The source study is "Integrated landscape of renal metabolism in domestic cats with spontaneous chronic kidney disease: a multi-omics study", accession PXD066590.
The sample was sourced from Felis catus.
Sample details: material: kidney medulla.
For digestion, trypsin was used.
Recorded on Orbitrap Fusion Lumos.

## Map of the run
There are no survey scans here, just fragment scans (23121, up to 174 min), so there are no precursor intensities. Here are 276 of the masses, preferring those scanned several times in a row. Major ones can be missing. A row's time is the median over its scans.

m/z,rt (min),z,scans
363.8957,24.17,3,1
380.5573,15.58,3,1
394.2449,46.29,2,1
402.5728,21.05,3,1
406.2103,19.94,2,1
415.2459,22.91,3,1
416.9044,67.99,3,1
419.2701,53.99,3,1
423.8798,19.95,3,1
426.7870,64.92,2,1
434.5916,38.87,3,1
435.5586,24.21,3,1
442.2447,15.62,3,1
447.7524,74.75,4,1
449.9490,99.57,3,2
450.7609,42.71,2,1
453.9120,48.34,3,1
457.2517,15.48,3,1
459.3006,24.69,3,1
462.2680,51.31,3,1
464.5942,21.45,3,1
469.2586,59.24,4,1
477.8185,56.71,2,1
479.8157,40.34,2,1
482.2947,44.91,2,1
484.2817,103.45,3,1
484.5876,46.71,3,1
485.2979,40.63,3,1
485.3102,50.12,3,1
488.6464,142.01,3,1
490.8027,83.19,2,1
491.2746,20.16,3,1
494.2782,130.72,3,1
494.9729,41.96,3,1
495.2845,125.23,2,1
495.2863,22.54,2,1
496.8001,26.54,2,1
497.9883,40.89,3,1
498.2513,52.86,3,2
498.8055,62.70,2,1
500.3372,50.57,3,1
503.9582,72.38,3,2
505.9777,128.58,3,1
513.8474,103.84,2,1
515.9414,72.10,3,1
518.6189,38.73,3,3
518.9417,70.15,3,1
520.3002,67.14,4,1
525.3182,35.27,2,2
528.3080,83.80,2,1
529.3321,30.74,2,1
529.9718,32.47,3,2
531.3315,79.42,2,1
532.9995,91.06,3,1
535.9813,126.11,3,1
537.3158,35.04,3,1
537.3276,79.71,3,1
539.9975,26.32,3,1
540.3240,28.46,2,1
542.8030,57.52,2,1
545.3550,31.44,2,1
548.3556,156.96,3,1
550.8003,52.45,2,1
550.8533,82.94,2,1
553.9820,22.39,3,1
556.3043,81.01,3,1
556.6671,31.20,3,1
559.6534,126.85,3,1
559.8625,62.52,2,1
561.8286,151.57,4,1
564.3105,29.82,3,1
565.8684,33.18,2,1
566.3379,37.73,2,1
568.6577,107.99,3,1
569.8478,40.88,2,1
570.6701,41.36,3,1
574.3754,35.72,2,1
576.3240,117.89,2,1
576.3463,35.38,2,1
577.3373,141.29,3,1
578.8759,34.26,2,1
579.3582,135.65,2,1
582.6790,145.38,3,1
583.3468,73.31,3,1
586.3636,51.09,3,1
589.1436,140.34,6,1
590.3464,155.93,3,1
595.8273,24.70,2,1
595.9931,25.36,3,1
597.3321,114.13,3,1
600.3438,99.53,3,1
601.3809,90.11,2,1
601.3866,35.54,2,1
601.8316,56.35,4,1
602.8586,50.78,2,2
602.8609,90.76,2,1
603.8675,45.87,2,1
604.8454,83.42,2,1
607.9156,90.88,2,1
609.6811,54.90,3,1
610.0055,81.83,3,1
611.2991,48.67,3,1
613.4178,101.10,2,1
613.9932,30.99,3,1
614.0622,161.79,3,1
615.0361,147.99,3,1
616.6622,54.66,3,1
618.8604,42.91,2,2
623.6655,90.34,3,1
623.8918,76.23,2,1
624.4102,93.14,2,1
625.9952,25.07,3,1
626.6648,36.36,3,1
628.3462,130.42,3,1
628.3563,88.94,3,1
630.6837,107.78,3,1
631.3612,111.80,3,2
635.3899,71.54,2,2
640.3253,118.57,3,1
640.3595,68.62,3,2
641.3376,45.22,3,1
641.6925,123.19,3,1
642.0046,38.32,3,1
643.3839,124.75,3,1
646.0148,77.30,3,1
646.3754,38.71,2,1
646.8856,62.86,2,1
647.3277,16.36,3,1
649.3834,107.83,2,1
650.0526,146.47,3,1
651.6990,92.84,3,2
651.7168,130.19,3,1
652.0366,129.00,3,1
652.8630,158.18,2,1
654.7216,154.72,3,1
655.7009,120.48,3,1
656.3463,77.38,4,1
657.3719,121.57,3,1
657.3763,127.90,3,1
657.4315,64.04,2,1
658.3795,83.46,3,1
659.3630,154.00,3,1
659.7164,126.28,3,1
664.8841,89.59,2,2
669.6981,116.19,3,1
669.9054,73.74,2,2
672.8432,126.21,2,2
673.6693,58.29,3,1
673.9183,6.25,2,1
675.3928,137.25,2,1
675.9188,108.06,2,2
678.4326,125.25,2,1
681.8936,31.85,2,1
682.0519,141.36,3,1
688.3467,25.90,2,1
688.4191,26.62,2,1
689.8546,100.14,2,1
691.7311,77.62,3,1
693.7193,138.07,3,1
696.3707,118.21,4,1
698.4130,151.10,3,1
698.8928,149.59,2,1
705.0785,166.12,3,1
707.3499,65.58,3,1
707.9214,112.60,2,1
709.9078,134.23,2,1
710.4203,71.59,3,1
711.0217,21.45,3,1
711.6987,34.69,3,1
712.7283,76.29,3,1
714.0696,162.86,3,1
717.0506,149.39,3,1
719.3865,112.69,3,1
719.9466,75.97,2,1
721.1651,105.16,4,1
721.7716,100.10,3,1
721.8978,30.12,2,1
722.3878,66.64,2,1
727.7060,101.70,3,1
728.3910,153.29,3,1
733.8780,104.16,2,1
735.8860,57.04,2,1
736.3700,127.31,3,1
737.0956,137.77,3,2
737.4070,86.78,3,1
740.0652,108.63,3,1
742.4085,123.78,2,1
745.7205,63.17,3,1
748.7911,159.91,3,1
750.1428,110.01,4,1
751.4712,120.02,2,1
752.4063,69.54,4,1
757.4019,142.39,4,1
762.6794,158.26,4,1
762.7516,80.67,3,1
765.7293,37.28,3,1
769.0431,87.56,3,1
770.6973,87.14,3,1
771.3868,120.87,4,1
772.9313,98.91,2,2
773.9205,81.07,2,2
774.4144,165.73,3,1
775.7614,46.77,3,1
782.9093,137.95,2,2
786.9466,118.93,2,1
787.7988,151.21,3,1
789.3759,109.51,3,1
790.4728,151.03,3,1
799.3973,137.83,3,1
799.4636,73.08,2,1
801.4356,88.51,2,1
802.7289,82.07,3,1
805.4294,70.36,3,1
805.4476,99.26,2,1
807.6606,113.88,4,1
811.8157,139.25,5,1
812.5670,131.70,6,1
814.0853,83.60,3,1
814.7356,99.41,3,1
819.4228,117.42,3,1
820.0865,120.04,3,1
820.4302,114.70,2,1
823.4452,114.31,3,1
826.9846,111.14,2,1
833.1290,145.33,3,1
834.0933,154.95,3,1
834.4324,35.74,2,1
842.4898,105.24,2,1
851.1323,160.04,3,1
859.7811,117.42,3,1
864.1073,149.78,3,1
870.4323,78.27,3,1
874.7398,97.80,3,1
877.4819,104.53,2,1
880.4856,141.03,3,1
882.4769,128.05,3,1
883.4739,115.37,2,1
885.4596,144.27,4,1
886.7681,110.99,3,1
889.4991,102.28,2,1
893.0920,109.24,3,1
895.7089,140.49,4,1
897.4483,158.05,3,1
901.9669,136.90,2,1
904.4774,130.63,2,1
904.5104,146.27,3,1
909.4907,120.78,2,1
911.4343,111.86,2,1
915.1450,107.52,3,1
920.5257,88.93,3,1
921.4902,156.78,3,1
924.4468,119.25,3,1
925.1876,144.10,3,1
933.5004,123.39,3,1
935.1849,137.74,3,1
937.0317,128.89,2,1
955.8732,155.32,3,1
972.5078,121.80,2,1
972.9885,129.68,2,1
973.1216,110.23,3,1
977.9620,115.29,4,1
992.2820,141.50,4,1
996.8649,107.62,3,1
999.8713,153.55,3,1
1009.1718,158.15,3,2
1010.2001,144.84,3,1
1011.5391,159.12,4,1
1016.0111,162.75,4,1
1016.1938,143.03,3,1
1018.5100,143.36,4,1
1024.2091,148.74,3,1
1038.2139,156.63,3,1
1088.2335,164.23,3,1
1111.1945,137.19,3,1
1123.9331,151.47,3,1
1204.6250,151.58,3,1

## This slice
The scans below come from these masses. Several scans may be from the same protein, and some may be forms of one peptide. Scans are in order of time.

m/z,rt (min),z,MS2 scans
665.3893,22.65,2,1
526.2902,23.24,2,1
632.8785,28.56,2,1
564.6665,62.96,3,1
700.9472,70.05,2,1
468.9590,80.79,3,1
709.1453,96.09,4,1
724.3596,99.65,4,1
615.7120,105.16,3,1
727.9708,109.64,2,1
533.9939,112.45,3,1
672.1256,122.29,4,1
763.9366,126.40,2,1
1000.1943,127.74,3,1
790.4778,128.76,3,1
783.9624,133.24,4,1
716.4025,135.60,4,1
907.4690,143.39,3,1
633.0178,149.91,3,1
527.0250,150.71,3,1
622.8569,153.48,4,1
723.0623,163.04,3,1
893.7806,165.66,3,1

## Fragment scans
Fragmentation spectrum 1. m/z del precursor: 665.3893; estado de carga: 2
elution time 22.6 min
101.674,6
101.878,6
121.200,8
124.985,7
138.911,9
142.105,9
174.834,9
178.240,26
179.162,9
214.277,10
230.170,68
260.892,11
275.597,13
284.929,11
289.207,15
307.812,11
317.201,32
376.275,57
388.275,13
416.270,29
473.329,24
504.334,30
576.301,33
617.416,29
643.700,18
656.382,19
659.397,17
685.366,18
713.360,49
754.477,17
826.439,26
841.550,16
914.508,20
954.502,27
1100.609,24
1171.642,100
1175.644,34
Annotation:
230.170 → cleaved tag
289.207 → a1
317.201 → b1
376.275 → y1
388.275 → a2
416.270 → b2
504.334 → y2
576.301 → b3
617.416 → y3
656.382 → parent-18^2+
685.366 → a4
713.360 → b4
754.477 → y4
826.439 → b5
914.508 → y5
954.502 → b6
Top hit: (tmt)-SVC(cam)HLQK(tmt), confident
Source protein: Annexin (ANXA2, A0ABI8A2K9)

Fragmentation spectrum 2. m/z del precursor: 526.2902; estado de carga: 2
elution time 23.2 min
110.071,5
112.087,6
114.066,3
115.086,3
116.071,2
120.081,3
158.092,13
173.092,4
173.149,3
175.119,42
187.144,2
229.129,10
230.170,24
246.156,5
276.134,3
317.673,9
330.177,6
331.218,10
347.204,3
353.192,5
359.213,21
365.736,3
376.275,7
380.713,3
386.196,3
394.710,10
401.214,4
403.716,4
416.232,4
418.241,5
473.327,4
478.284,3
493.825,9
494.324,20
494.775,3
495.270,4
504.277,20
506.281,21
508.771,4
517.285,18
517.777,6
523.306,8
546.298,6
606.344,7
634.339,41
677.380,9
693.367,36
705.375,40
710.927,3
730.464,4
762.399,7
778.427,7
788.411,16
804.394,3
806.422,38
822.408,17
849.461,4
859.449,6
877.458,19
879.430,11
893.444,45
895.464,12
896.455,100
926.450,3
Annotation:
112.087 → R-17 immonium
120.081 → F immonium
158.092 → y1-17
173.092 → int. AT
175.119 → y1
229.129 → y2-17
230.170 → cleaved tag
246.156 → y2
276.134 → int. FQ
330.177 → y3-17
331.218 → a1
347.204 → y3
359.213 → b1
401.214 → y4-17
418.241 → y4
478.284 → a2
506.281 → b2
517.285 → parent-18^2+
517.777 → parent-17^2+
546.298 → y5
606.344 → a3
634.339 → b3
677.380 → a4
693.367 → y6
705.375 → b4
778.427 → a5
788.411 → b5-18
806.422 → b5
849.461 → a6
859.449 → b6-18
877.458 → b6
Top hit: (tmt)-EFQATAR, confident
Source protein: Medium-chain specific acyl-CoA dehydrogenase, mitochondrial (ALDH1A3, A0ABI7Y1A1)

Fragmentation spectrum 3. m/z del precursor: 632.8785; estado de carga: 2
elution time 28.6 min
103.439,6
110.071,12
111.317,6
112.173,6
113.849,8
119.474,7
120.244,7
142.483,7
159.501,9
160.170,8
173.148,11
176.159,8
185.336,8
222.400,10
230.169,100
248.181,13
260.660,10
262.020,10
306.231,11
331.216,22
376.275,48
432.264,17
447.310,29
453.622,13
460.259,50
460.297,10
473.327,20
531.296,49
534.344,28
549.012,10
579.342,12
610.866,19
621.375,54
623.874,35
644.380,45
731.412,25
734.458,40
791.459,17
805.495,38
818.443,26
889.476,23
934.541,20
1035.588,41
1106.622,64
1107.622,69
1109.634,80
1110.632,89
Annotation:
230.169 → cleaved tag
331.216 → b1
376.275 → y1
432.264 → a2
447.310 → y2
460.259 → b2
531.296 → b3
534.344 → y3
621.375 → y4
623.874 → parent-18^2+
644.380 → b4
731.412 → b5
734.458 → y5
805.495 → y6
818.443 → b6
889.476 → b7
934.541 → y7
Top hit: (tmt)-TEALSSAK(tmt), confident
Source protein: Gelsolin (GSN, A0ABI7X5E1)

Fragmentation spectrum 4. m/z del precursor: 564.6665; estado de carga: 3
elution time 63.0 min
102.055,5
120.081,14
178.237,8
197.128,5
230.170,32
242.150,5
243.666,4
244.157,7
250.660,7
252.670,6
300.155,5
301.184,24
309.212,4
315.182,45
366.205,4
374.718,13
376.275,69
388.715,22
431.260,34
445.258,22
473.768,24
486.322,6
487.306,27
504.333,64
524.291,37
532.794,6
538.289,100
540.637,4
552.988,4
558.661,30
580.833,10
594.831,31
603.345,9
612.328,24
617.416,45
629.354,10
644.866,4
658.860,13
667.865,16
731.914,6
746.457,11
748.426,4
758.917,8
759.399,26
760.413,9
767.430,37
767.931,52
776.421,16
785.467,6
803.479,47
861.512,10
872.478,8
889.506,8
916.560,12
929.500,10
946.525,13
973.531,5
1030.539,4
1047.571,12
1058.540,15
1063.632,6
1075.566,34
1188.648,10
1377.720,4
Annotation:
102.055 → E immonium
120.081 → F immonium
230.170 → cleaved tag
242.150 → b2-17^2+
244.157 → y2-17^2+
250.660 → b2^2+
252.670 → y2^2+
300.155 → int. LGE
309.212 → y3^2+
315.182 → b3^2+
376.275 → y1
388.715 → b4^2+
445.258 → b5^2+
473.768 → b6^2+
486.322 → y2-18
487.306 → y2-17
504.333 → y2
538.289 → b7^2+
558.661 → parent-18^3+
594.831 → b8^2+
612.328 → b3-17
617.416 → y3
629.354 → b3
658.860 → b9^2+
746.457 → y4
748.426 → a4
759.399 → b4-17
776.421 → b4
785.467 → y5-18
803.479 → y5
861.512 → a5
872.478 → b5-17
889.506 → b5
916.560 → y6
929.500 → b6-17
946.525 → b6
1047.571 → a7
1058.540 → b7-17
1063.632 → y7
1075.566 → b7
1188.648 → b8
Top hit: (tmt)-RNEFLGELQK(tmt), confident
Source protein: Septin 11 (SEPTIN11, A0ABI8A0Q8)

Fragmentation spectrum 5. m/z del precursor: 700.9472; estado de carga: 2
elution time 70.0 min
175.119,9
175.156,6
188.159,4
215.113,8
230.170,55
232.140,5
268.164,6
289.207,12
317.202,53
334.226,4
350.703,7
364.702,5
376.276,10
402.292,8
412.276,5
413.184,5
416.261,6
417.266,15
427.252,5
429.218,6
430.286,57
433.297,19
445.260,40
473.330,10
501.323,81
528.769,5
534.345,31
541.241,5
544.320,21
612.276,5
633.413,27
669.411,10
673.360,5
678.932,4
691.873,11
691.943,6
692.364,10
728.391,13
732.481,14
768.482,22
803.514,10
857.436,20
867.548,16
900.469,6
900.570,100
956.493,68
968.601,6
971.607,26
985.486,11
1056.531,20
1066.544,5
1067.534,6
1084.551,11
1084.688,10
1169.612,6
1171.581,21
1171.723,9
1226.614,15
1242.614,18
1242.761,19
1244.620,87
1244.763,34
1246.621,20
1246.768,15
Annotation:
230.170 → cleaved tag
268.164 → int. PAV
289.207 → a1
317.202 → b1
376.276 → y1
402.292 → a2
412.276 → b2-18
430.286 → b2
433.297 → y2
473.330 → a3
501.323 → b3
534.345 → y3
633.413 → y4
669.411 → b5
691.943 → parent-18^2+
732.481 → y5
768.482 → b6
803.514 → y6
867.548 → b7
900.570 → y7
968.601 → b8
971.607 → y8
1084.688 → y9
Top hit: (tmt)-SLAPAVVTGK(tmt), confident
Source protein: Aquaporin-2 (AQP2, A0ABI8A8N2)

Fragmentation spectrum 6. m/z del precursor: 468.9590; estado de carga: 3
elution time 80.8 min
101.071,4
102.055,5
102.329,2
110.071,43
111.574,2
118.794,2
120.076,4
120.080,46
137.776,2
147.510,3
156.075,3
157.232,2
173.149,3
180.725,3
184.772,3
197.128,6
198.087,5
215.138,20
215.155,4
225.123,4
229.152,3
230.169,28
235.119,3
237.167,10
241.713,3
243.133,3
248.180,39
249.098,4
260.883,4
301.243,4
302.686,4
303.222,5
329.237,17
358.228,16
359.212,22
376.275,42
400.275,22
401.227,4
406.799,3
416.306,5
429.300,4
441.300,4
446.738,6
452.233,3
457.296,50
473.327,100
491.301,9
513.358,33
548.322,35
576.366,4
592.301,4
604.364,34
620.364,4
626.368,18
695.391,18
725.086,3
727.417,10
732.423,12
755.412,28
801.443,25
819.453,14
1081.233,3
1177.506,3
Annotation:
101.071 → Q immonium
120.080 → F immonium
230.169 → cleaved tag
237.167 → y2^2+
358.228 → b1
376.275 → y1
429.300 → a2
457.296 → b2
473.327 → y2
576.366 → a3
604.364 → b3
732.423 → b4
801.443 → b5-18
819.453 → b5
Top hit: (tmt)-QVFQSLPK(tmt), confident
Source protein: Mitochondrial import inner membrane translocase subunit TIM14 (DNAJC19, A0ABI7YCQ6)

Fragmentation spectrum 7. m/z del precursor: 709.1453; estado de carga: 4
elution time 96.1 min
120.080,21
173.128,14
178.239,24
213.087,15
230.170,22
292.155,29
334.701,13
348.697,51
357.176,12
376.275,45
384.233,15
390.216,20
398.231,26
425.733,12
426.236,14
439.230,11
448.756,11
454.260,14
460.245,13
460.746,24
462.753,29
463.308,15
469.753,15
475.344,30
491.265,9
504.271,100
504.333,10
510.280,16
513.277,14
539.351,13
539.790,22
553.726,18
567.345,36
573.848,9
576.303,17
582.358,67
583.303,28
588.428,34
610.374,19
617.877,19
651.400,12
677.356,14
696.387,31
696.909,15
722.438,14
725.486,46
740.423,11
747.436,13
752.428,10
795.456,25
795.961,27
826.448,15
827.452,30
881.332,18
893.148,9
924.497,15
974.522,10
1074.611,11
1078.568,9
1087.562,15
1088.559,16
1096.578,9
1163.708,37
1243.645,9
Annotation:
120.080 → F immonium
230.170 → cleaved tag
292.155 → b3^2+
348.697 → b4^2+
357.176 → int. PTSA
376.275 → y1
398.231 → b5^2+
439.230 → int. PAGNV
454.260 → b2
462.753 → b6^2+
475.344 → y2
504.271 → b7-18^2+
513.277 → b7^2+
539.790 → b8-18^2+
573.848 → y9-17^2+
582.358 → y9^2+
583.303 → b3
588.428 → y3
617.877 → y10^2+
696.387 → b4
696.909 → y12^2+
725.486 → y4
747.436 → y13^2+
795.456 → b5
795.961 → y14^2+
924.497 → b6
1078.568 → b8-18
1096.578 → b8
1163.708 → y9
1243.645 → b9
Top hit: (tmt)-SHELVETAFPTSAAPAGNVHLVK(tmt), confident
Source protein: KN motif and ankyrin repeat domain-containing protein 2 (KANK2, A0ABI7YVR2)

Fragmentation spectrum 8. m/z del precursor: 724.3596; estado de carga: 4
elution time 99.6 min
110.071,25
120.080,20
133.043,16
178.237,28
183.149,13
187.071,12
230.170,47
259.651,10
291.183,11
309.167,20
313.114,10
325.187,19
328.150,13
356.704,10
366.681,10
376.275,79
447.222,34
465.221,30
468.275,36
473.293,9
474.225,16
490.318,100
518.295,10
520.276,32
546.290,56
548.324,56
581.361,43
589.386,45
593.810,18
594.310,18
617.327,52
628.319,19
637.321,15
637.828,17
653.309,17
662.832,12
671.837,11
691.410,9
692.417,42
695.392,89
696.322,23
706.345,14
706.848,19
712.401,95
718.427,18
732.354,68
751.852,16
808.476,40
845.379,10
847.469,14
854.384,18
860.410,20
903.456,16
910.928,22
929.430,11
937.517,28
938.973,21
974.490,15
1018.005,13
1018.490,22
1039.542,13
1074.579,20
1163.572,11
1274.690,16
Annotation:
110.071 → H immonium
120.080 → F immonium
133.043 → C(cam) immonium
230.170 → cleaved tag
291.183 → b3^2+
325.187 → int. PLN
328.150 → int. PTE
356.704 → b4^2+
376.275 → y1
468.275 → b2
473.293 → y2-17
490.318 → y2
520.276 → b7^2+
581.361 → b3
589.386 → y3
593.810 → b8^2+
594.310 → b8^2+ M+1
628.319 → b9-18^2+
637.321 → b9^2+
637.828 → b9^2+ M+1
671.837 → b10-18^2+
712.401 → b4
718.427 → y4
751.852 → b11-18^2+
847.469 → y5
1039.542 → b7
1163.572 → y8
Top hit: (tmt)-THIMPTEFSSC(cam)PLNSDEEVNK(tmt) picked at isotope +1, confident
Source protein: Chromosome 11 open reading frame 54 (CD1H11orf54, A0ABI7XIT2)

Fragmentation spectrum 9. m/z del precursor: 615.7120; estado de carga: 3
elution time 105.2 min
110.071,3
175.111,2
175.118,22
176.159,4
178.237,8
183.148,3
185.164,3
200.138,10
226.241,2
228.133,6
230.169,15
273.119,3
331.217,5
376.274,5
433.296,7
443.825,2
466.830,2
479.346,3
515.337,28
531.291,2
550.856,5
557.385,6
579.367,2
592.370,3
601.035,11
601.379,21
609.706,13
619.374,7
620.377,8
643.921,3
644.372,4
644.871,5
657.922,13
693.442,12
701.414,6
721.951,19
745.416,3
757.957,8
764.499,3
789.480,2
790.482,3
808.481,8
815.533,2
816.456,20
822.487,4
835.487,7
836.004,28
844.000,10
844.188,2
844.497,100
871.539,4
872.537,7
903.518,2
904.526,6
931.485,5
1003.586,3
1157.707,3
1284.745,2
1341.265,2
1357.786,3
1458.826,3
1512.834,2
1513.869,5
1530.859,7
Annotation:
175.118 → y1
230.169 → cleaved tag
273.119 → y2-17
331.217 → b1
515.337 → b5^2+
531.291 → y5
550.856 → b6^2+
557.385 → b3
592.370 → b7-18^2+
601.379 → b7^2+
609.706 → parent-18^3+
644.372 → y6
644.871 → y10^2+
657.922 → b8^2+
693.442 → b9^2+
701.414 → y11^2+
721.951 → b10^2+
745.416 → y7
757.957 → y12^2+
816.456 → y8
836.004 → b12^2+
931.485 → y9
Top hit: (tmt)-TILK(tmt)DATLAGLDR, confident
Source protein: enoyl-CoA hydratase (HADHA, A0ABI7XMS2)

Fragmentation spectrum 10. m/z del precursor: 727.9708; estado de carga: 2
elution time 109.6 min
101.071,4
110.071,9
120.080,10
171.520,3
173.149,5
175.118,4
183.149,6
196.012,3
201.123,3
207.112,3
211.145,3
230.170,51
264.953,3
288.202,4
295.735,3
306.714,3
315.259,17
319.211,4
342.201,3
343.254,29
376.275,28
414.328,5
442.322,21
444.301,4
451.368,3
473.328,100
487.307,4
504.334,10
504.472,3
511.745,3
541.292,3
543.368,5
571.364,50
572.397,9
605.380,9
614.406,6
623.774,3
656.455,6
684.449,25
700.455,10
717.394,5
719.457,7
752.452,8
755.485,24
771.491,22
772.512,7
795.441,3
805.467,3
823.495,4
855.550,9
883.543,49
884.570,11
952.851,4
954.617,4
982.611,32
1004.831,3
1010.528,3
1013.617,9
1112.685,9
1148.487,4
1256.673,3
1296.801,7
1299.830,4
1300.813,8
Annotation:
101.071 → Q immonium
230.170 → cleaved tag
315.259 → a1
342.201 → int. VEI
343.254 → b1
376.275 → y1
414.328 → a2
442.322 → b2
473.328 → y2
543.368 → a3
571.364 → b3
572.397 → y3
656.455 → a4
684.449 → b4
700.455 → y4
719.457 → parent-17^2+
755.485 → b5
771.491 → y5
855.550 → a6
883.543 → b6
884.570 → y6
954.617 → a7
982.611 → b7
1013.617 → y7
1112.685 → y8
Top hit: (tmt)-LVEIAQVPK(tmt), confident
Source protein: UTP--glucose-1-phosphate uridylyltransferase (UGP2, A0ABI7VS35)

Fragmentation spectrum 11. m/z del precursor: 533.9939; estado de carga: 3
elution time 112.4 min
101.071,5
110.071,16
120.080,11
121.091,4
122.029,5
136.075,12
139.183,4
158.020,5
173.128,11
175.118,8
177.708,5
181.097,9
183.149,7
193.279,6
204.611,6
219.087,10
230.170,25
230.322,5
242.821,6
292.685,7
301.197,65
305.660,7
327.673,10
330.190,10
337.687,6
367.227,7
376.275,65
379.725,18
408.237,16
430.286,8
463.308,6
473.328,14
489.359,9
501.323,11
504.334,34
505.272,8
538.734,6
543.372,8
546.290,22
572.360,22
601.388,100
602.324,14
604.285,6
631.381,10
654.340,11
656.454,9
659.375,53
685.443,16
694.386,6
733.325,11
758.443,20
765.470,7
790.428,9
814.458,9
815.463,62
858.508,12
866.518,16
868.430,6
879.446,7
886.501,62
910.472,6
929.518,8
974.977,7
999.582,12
Annotation:
101.071 → Q immonium
230.170 → cleaved tag
292.685 → y3-17^2+
301.197 → y3^2+
376.275 → y1
504.334 → y2
546.290 → b3
601.388 → y3
631.381 → a4
659.375 → b4
758.443 → b5
815.463 → b6
858.508 → a7
886.501 → b7
999.582 → b8
Top hit: (tmt)-MQGLVGALPQK(tmt), confident
Source protein: Protein FAM151A (FAM151A, A0ABI7YS76)

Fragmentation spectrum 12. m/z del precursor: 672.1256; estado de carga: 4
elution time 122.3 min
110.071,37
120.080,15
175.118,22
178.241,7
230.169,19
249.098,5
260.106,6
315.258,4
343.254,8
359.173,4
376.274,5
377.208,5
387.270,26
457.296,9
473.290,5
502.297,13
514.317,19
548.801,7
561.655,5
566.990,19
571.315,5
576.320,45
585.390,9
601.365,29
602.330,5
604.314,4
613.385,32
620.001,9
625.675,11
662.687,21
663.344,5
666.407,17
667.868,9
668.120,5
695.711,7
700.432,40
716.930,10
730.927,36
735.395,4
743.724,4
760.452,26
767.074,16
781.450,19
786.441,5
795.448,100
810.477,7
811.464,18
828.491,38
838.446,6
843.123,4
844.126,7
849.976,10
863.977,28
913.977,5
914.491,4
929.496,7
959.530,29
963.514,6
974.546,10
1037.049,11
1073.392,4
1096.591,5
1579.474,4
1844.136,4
Annotation:
110.071 → H immonium
120.080 → F immonium
175.118 → y1
230.169 → cleaved tag
260.106 → int. MQ
315.258 → a1
343.254 → b1
359.173 → int. MQV
387.270 → y3
457.296 → b2
473.290 → int. DK(tmt)
502.297 → y4
514.317 → b3
548.801 → y9^2+
571.315 → y12^3+
576.320 → b11^3+
585.390 → a4
601.365 → y5
602.330 → int. DK(tmt)E
604.314 → y10-18^2+
613.385 → b4
620.001 → b12^3+
662.687 → b13^3+
666.407 → b8^2+
667.868 → parent-17^4+
668.120 → parent-17^4+ M+1
695.711 → b14^3+
700.432 → y6
730.927 → b9^2+
760.452 → b5
767.074 → b16^3+
786.441 → b10-18^2+
795.448 → b10^2+
810.477 → y7-18
811.464 → y7-17
828.491 → y7
863.977 → b11^2+
913.977 → y13^2+
929.496 → b12^2+
959.530 → y8
963.514 → y14^2+
974.546 → b7
1037.049 → y15^2+
1096.591 → y9
Top hit: (tmt)-INGVFVDK(tmt)EEHMQVVDLVR, confident
Source protein: PDZ domain-containing protein (PDZK1, A0ABI7ZKX1)

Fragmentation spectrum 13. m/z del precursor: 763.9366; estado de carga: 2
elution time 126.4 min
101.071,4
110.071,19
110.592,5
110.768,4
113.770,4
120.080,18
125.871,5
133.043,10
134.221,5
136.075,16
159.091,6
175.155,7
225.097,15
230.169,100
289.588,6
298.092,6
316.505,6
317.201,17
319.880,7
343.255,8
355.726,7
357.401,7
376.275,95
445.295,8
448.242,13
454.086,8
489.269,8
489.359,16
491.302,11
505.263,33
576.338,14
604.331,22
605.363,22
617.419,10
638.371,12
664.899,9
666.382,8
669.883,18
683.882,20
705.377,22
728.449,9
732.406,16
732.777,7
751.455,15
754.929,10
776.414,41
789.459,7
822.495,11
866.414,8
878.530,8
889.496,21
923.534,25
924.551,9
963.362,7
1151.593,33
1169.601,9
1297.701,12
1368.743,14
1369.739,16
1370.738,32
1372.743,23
Annotation:
120.080 → F immonium
230.169 → cleaved tag
317.201 → b1
376.275 → y1
448.242 → b2
491.302 → y2
505.263 → b3
576.338 → a4
604.331 → b4
638.371 → y3
705.377 → b5
751.455 → y4
754.929 → parent-18^2+
776.414 → b6
822.495 → y5
889.496 → b7
923.534 → y6
1151.593 → b9
Top hit: (tmt)-SMGVTALFDK(tmt), confident
Source protein: Serpin domain-containing protein (SERPIND1, A0ABI8AET7)

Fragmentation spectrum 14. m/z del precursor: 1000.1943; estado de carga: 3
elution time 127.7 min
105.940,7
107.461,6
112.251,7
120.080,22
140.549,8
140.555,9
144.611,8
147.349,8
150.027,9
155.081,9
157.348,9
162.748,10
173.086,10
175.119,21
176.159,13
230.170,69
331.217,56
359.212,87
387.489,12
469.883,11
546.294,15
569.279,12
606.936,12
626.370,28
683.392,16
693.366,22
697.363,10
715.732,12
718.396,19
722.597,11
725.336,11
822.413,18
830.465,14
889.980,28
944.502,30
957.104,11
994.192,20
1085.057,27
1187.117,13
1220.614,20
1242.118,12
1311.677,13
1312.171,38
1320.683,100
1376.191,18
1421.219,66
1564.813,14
Compared with scan 2, this peptide measures about 1947.00 Da heavier. The peaks in common include that scan's b1, y1, y5 and y6.
Annotation:
120.080 → F immonium
155.081 → int. PG
175.119 → y1
230.170 → cleaved tag
331.217 → a1
359.212 → b1
546.294 → y5
626.370 → b4
683.392 → b5
693.366 → y6
718.396 → y10^2+
822.413 → y7
830.465 → b6
889.980 → y13^2+
944.502 → b7
994.192 → parent-18^3+
1085.057 → y16^2+
1220.614 → b9
1311.677 → y21-18^2+
1312.171 → y21-17^2+
1320.683 → y21^2+
1564.813 → y11
Top hit: (tmt)-EPGLGFNFELTEQQK(tmt)EFQATAR, confident
Source protein: Medium-chain specific acyl-CoA dehydrogenase, mitochondrial (ALDH1A3, A0ABI7Y1A1)

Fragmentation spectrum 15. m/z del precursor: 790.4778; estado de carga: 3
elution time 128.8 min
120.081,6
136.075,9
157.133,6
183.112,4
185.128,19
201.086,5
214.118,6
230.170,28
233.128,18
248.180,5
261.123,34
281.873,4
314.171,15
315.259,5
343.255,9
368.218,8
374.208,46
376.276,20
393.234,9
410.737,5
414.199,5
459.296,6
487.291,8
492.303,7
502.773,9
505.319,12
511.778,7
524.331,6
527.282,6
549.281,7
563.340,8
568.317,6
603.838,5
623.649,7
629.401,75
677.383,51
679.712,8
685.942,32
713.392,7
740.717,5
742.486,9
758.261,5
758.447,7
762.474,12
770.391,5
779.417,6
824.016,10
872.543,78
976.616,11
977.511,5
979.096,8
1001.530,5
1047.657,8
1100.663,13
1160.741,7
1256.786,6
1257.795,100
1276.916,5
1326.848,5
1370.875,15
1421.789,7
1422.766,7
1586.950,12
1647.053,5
Annotation:
136.075 → Y immonium
157.133 → a2
185.128 → b2
201.086 → int. AE
214.118 → int. VGG
230.170 → cleaved tag
233.128 → int. PY-28
261.123 → int. PY
314.171 → b3
374.208 → int. PYL
376.276 → y1
487.291 → int. PYLL
505.319 → y2
524.331 → y5^2+
527.282 → b6
629.401 → y7^2+
685.942 → y8^2+
742.486 → y9^2+
824.016 → y10^2+
872.543 → y11^2+
976.616 → y4
979.096 → y14^2+
1047.657 → y5
1160.741 → y6
1257.795 → y7
1370.875 → y8
Top hit: IAEVGGVPYLLPLANK(tmt)EK(tmt), confident
Source protein: Chromosome 11 open reading frame 54 (CD1H11orf54, A0ABI7XIT2)

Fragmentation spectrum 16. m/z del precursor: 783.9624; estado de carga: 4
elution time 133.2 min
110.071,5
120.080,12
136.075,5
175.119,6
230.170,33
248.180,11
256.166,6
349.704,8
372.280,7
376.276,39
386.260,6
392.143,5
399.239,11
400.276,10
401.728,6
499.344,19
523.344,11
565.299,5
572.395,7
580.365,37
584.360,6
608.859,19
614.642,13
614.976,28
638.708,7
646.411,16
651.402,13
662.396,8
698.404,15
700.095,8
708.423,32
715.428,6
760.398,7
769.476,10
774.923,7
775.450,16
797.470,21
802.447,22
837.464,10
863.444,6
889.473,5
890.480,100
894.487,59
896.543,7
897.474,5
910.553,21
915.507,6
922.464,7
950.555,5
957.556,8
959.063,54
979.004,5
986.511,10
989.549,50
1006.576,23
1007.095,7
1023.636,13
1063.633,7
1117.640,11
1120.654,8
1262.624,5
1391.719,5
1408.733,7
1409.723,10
Annotation:
120.080 → F immonium
230.170 → cleaved tag
376.276 → y1
392.143 → int. FED
399.239 → b4-18
523.344 → y2
580.365 → y3
584.360 → int. PK(tmt)E
608.859 → b9^2+
638.708 → b13^3+
651.402 → y4
698.404 → int. PK(tmt)EN
708.423 → y5
797.470 → int. PK(tmt)ENV
837.464 → y6
894.487 → y7
910.553 → int. PK(tmt)ENVL
950.555 → y14-17^2+
957.556 → b13^2+
959.063 → y14^2+
1007.095 → b14^2+
1063.633 → b15^2+
1117.640 → b8
1120.654 → y9
Top hit: GIVFEDVK(tmt)VPK(tmt)ENVLIGEGAGFK(tmt), confident
Source protein: Medium-chain specific acyl-CoA dehydrogenase, mitochondrial (ALDH1A3, A0ABI7Y1A1)

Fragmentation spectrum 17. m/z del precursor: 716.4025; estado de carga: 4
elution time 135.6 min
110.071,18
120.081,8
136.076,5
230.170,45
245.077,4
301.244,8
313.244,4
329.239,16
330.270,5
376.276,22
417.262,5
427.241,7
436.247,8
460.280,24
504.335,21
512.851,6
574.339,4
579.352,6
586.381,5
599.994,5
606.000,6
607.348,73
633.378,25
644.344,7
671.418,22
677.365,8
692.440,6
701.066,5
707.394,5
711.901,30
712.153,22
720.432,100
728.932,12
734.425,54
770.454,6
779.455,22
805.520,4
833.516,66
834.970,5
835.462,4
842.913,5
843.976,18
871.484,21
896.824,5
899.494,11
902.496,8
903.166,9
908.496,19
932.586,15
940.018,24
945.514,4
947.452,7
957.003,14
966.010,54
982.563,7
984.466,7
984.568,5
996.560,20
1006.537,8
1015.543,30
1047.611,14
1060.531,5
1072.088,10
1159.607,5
Annotation:
110.071 → H immonium
120.081 → F immonium
230.170 → cleaved tag
245.077 → int. DE
301.244 → a1
329.239 → b1
376.276 → y1
427.241 → y5-18^2+
436.247 → y5^2+
460.280 → b2
504.335 → y2
574.339 → int. TDK(tmt)
579.352 → a3
606.000 → y11^3+
607.348 → b3
633.378 → y3
644.344 → y12^3+
671.418 → y7^2+
677.365 → y13^3+
692.440 → a4
711.901 → parent-18^4+
712.153 → parent-17^4+
720.432 → b4
728.932 → y8^2+
734.425 → y4
770.454 → y9-18^2+
779.455 → y9^2+
805.520 → a5
833.516 → b5
834.970 → y10-18^2+
835.462 → y10-17^2+
843.976 → y10^2+
871.484 → y5
899.494 → y11-18^2+
908.496 → y11^2+
932.586 → b6
940.018 → b12^2+
957.003 → y12-18^2+
966.010 → y12^2+
984.568 → y6
996.560 → b13^2+
1006.537 → y13-18^2+
1015.543 → y13^2+
1047.611 → b7
1072.088 → y14^2+
Top hit: (tmt)-VMFLLVDEETDK(tmt)LHTEQK(tmt), confident
Source protein: PDZ domain-containing protein (PDZK1, A0ABI7ZKX1)

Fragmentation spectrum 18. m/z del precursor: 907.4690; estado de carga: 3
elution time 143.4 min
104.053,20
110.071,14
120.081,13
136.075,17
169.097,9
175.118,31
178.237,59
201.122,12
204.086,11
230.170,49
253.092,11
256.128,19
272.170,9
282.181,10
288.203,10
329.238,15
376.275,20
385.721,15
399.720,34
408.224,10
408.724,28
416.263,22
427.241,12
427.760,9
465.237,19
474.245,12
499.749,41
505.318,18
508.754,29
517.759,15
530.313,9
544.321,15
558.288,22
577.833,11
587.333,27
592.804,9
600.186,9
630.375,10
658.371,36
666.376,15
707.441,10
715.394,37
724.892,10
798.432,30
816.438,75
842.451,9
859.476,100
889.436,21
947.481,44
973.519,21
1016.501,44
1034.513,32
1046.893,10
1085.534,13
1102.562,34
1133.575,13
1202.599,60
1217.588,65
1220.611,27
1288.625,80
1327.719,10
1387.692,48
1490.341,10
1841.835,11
Annotation:
104.053 → M immonium
120.081 → F immonium
175.118 → y1
201.122 → int. SL
230.170 → cleaved tag
288.203 → y2
329.238 → b1
530.313 → b3
544.321 → y5
587.333 → b4
630.375 → a5
658.371 → b5
715.394 → b6
798.432 → b7-18
816.438 → b7
842.451 → y8-17
859.476 → y8
947.481 → b8
973.519 → y9
1016.501 → b9-18
1034.513 → b9
1085.534 → y10-17
1102.562 → y10
1133.575 → b10
1202.599 → b11-18
1217.588 → y11
1220.611 → b11
1288.625 → y12
1387.692 → y13
Top hit: (tmt)-VSNGAGTMSVSLVADENPFAQGALR, confident
Source protein: Gelsolin (GSN, A0ABI7X5E1)

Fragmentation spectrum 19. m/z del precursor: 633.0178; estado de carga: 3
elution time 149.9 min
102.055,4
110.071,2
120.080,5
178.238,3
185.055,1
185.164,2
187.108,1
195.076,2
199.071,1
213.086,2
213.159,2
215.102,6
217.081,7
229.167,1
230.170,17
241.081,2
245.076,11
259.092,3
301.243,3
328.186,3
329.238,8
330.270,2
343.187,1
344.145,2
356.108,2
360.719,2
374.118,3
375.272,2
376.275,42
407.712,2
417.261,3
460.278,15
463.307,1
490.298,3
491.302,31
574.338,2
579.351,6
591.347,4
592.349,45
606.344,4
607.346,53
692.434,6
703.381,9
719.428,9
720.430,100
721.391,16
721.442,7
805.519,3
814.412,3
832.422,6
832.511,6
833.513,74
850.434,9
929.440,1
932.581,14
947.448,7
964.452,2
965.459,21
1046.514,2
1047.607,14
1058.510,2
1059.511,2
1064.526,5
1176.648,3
Compared with scan 17, the neutral mass is about 965.55 Da lighter. Recurring here: scan 17's b1, b2, b3, b4, b5, b6, b7 and y1.
Annotation:
102.055 → E immonium
120.080 → F immonium
185.164 → int. LV-28
187.108 → int. VD-28
199.071 → int. TD-18
213.159 → int. LV
215.102 → int. VD
217.081 → int. TD
230.170 → cleaved tag
241.081 → int. EE-18
245.076 → int. DE
259.092 → int. EE
301.243 → a1
328.186 → int. LVD
329.238 → b1
344.145 → int. VDE
356.108 → int. DEE-18
374.118 → int. DEE
376.275 → y1
460.278 → b2
491.302 → y2
574.338 → y3-18
579.351 → a3
592.349 → y3
607.346 → b3
692.434 → a4
703.381 → y4-18
720.430 → b4
721.391 → y4
805.519 → a5
832.422 → y5-18
833.513 → b5
850.434 → y5
932.581 → b6
947.448 → y6-18
965.459 → y6
1046.514 → y7-18
1047.607 → b7
1064.526 → y7
1176.648 → b8
Top hit: (tmt)-VMFLLVDEETDK(tmt), confident
Source protein: PDZ domain-containing protein (PDZK1, A0ABI7ZKX1)

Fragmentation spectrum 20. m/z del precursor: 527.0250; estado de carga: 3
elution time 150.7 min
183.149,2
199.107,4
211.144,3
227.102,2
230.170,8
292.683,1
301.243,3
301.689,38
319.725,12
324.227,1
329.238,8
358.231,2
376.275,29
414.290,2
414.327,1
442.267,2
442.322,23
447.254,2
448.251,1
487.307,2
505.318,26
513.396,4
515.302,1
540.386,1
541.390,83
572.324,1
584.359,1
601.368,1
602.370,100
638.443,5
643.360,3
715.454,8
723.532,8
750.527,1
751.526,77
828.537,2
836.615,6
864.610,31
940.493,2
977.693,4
Annotation:
183.149 → int. PL-28
199.107 → int. PE-28
211.144 → int. PL
227.102 → int. PE
230.170 → cleaved tag
292.683 → y3-18^2+
301.243 → a1
301.689 → y3^2+
324.227 → int. PLL
329.238 → b1
358.231 → y4^2+
376.275 → y1
414.327 → a2
442.322 → b2
487.307 → y2-18
505.318 → y2
513.396 → a3
541.390 → b3
584.359 → y3-18
602.370 → y3
638.443 → b4
715.454 → y4
723.532 → a5
751.526 → b5
828.537 → y5
836.615 → a6
864.610 → b6
977.693 → b7
Top hit: (tmt)-VLVPLLLPEK(tmt), confident
Source protein: Mannose-P-dolichol utilization defect 1 (MPDU1, A0ABI7YCC1)

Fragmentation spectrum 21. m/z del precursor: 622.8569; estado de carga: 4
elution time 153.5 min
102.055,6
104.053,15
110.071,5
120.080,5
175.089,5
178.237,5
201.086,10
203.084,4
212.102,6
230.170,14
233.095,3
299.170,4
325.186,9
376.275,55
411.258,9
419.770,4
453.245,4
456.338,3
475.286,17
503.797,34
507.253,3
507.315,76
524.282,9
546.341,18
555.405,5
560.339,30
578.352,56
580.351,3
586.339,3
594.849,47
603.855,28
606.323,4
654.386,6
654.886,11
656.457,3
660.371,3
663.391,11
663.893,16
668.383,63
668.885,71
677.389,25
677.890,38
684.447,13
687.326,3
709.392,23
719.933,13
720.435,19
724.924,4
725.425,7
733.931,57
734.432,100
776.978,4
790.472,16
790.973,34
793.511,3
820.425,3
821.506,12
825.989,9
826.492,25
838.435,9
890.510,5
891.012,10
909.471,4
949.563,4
Annotation:
102.055 → E immonium
104.053 → M immonium
110.071 → H immonium
120.080 → F immonium
175.089 → int. MA-28
201.086 → int. AE
203.084 → int. MA
230.170 → cleaved tag
299.170 → int. QGI
376.275 → y1
411.258 → b5^2+
456.338 → b2
475.286 → b6^2+
503.797 → b7^2+
507.315 → y2
555.405 → b3
560.339 → b8^2+
578.352 → y3
594.849 → b9-18^2+
603.855 → b9^2+
656.457 → a4
668.383 → b10-18^2+
668.885 → b10-18^2+ M+1
677.389 → b10^2+
677.890 → b10^2+ M+1
684.447 → b4
709.392 → y4
724.924 → b11-18^2+
733.931 → b11^2+
734.432 → b11^2+ M+1
790.472 → b12^2+
793.511 → a5
820.425 → y5-18
821.506 → b5
825.989 → b13^2+
838.435 → y5
890.510 → b14^2+
891.012 → b14^2+ M+1
909.471 → y6
949.563 → b6
Top hit: (tmt)-LLVEHQGISFLLAEMAMK(tmt), confident
Source protein: Medium-chain specific acyl-CoA dehydrogenase, mitochondrial (ALDH1A3, A0ABI7Y1A1)

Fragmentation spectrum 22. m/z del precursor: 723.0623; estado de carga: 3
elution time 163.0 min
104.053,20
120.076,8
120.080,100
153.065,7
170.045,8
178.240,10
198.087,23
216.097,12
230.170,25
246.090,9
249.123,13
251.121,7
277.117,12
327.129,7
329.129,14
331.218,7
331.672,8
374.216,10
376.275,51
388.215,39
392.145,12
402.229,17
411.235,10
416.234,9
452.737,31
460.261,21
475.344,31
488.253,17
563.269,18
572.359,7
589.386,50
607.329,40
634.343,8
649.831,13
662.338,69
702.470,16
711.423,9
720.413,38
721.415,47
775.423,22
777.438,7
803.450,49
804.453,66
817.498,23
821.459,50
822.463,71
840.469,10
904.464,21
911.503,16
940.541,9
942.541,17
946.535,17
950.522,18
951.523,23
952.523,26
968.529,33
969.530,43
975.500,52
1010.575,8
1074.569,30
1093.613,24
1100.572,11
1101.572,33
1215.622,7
Annotation:
104.053 → M immonium
120.080 → F immonium
230.170 → cleaved tag
376.275 → y1
392.145 → int. FED
416.234 → b2
475.344 → y2
563.269 → b3
572.359 → y3-17
589.386 → y3
634.343 → a4
662.338 → b4
702.470 → y4
711.423 → b5-64
775.423 → b5
817.498 → y5
840.469 → b6-64
904.464 → b6
911.503 → b7-64
946.535 → y6
975.500 → b7
1010.575 → b8-64
1074.569 → b8
1093.613 → y7
Top hit: (tmt)-ADM(ox)VIEAVFEDLNVK(tmt), confident
Source protein: enoyl-CoA hydratase (HADHA, A0ABI7XMS2)

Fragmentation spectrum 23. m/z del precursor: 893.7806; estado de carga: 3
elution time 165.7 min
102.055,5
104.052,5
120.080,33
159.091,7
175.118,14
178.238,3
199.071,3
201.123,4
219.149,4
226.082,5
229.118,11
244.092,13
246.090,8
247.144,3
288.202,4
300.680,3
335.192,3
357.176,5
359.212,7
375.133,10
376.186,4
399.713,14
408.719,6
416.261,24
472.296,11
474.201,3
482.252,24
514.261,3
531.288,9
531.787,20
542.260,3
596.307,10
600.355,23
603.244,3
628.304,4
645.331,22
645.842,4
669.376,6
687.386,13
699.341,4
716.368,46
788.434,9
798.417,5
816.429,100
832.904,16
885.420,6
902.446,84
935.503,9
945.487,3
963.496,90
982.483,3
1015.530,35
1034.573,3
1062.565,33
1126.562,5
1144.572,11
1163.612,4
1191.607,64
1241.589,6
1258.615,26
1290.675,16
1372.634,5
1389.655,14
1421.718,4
Annotation:
102.055 → E immonium
104.052 → M immonium
120.080 → F immonium
159.091 → W immonium
175.118 → y1
201.123 → int. VE-28
219.149 → int. FV-28
226.082 → int. NE-18
229.118 → int. VE
244.092 → int. NE
246.090 → int. MN
247.144 → int. FV
288.202 → y2
357.176 → int. NEI
359.212 → b1
375.133 → int. MNE
376.186 → int. EFV
416.261 → y3
472.296 → b2
474.201 → int. EVMN
514.261 → y4-17
531.288 → y4
600.355 → b3
628.304 → y5-17
645.331 → y5
669.376 → b4-18
687.386 → b4
699.341 → y6-17
716.368 → y6
788.434 → a5
798.417 → b5-18
816.429 → b5
885.420 → y7-17
902.446 → y7
935.503 → a6
945.487 → b6-18
963.496 → b6
1015.530 → y8
1034.573 → a7
1062.565 → b7
1126.562 → y9-18
1144.572 → y9
1163.612 → a8
1191.607 → b8
1241.589 → y10-17
1258.615 → y10
1290.675 → b9
1372.634 → y11-17
1389.655 → y11
1421.718 → b10
Top hit: (tmt)-ELQSEFVEVMNEIWANDQIR, confident
Source protein: enoyl-CoA hydratase (HADHA, A0ABI7XMS2)

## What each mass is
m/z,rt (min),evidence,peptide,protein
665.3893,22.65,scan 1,(tmt)-SVC(cam)HLQK(tmt),ANXA2
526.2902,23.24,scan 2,(tmt)-EFQATAR,ALDH1A3
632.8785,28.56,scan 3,(tmt)-TEALSSAK(tmt),GSN
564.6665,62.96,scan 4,(tmt)-RNEFLGELQK(tmt),SEPTIN11
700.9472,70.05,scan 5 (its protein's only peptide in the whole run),(tmt)-SLAPAVVTGK(tmt),AQP2 (rests on one peptide)
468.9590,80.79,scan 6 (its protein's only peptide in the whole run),(tmt)-QVFQSLPK(tmt),DNAJC19 (rests on one peptide)
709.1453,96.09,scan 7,(tmt)-SHELVETAFPTSAAPAGNVHLVK(tmt),KANK2
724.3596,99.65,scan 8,(tmt)-THIMPTEFSSC(cam)PLNSDEEVNK(tmt) picked at isotope +1,CD1H11orf54
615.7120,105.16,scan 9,(tmt)-TILK(tmt)DATLAGLDR,HADHA
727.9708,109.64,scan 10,(tmt)-LVEIAQVPK(tmt),UGP2
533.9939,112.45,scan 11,(tmt)-MQGLVGALPQK(tmt),FAM151A
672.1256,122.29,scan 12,(tmt)-INGVFVDK(tmt)EEHMQVVDLVR,PDZK1
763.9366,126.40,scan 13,(tmt)-SMGVTALFDK(tmt),SERPIND1
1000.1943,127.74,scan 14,(tmt)-EPGLGFNFELTEQQK(tmt)EFQATAR,ALDH1A3
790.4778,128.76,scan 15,IAEVGGVPYLLPLANK(tmt)EK(tmt),CD1H11orf54
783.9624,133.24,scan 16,GIVFEDVK(tmt)VPK(tmt)ENVLIGEGAGFK(tmt),ALDH1A3
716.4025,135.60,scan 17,(tmt)-VMFLLVDEETDK(tmt)LHTEQK(tmt),PDZK1
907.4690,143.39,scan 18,(tmt)-VSNGAGTMSVSLVADENPFAQGALR,GSN
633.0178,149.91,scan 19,(tmt)-VMFLLVDEETDK(tmt),PDZK1
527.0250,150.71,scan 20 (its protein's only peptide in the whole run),(tmt)-VLVPLLLPEK(tmt),MPDU1 (rests on one peptide)
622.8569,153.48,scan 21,(tmt)-LLVEHQGISFLLAEMAMK(tmt),ALDH1A3
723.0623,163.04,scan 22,(tmt)-ADM(ox)VIEAVFEDLNVK(tmt),HADHA
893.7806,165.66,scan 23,(tmt)-ELQSEFVEVMNEIWANDQIR,HADHA

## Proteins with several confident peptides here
- Scans 2, 14, 16 and 21: 4 peptides of Medium-chain specific acyl-CoA dehydrogenase, mitochondrial (ALDH1A3, A0ABI7Y1A1). These scans cover residues 92-113, 309-331 and 372-389 of its 481 residues.
- Scans 3 and 18: 2 peptides of Gelsolin (GSN, A0ABI7X5E1). These scans cover residues 263-287 and 681-688 of its 742 residues.
- Scans 8 and 15: 2 peptides of Chromosome 11 open reading frame 54 (CD1H11orf54, A0ABI7XIT2). These scans cover residues 42-59 and 199-219 of its 298 residues.
- Scans 9, 22 and 23: 3 peptides of enoyl-CoA hydratase (HADHA, A0ABI7XMS2). These scans cover residues 67-86, 387-399 and 441-455 of its 791 residues.
- Scans 12, 17 and 19: 3 peptides of PDZ domain-containing protein (PDZK1, A0ABI7ZKX1). These scans cover residues 133-151 and 282-299 of its 592 residues.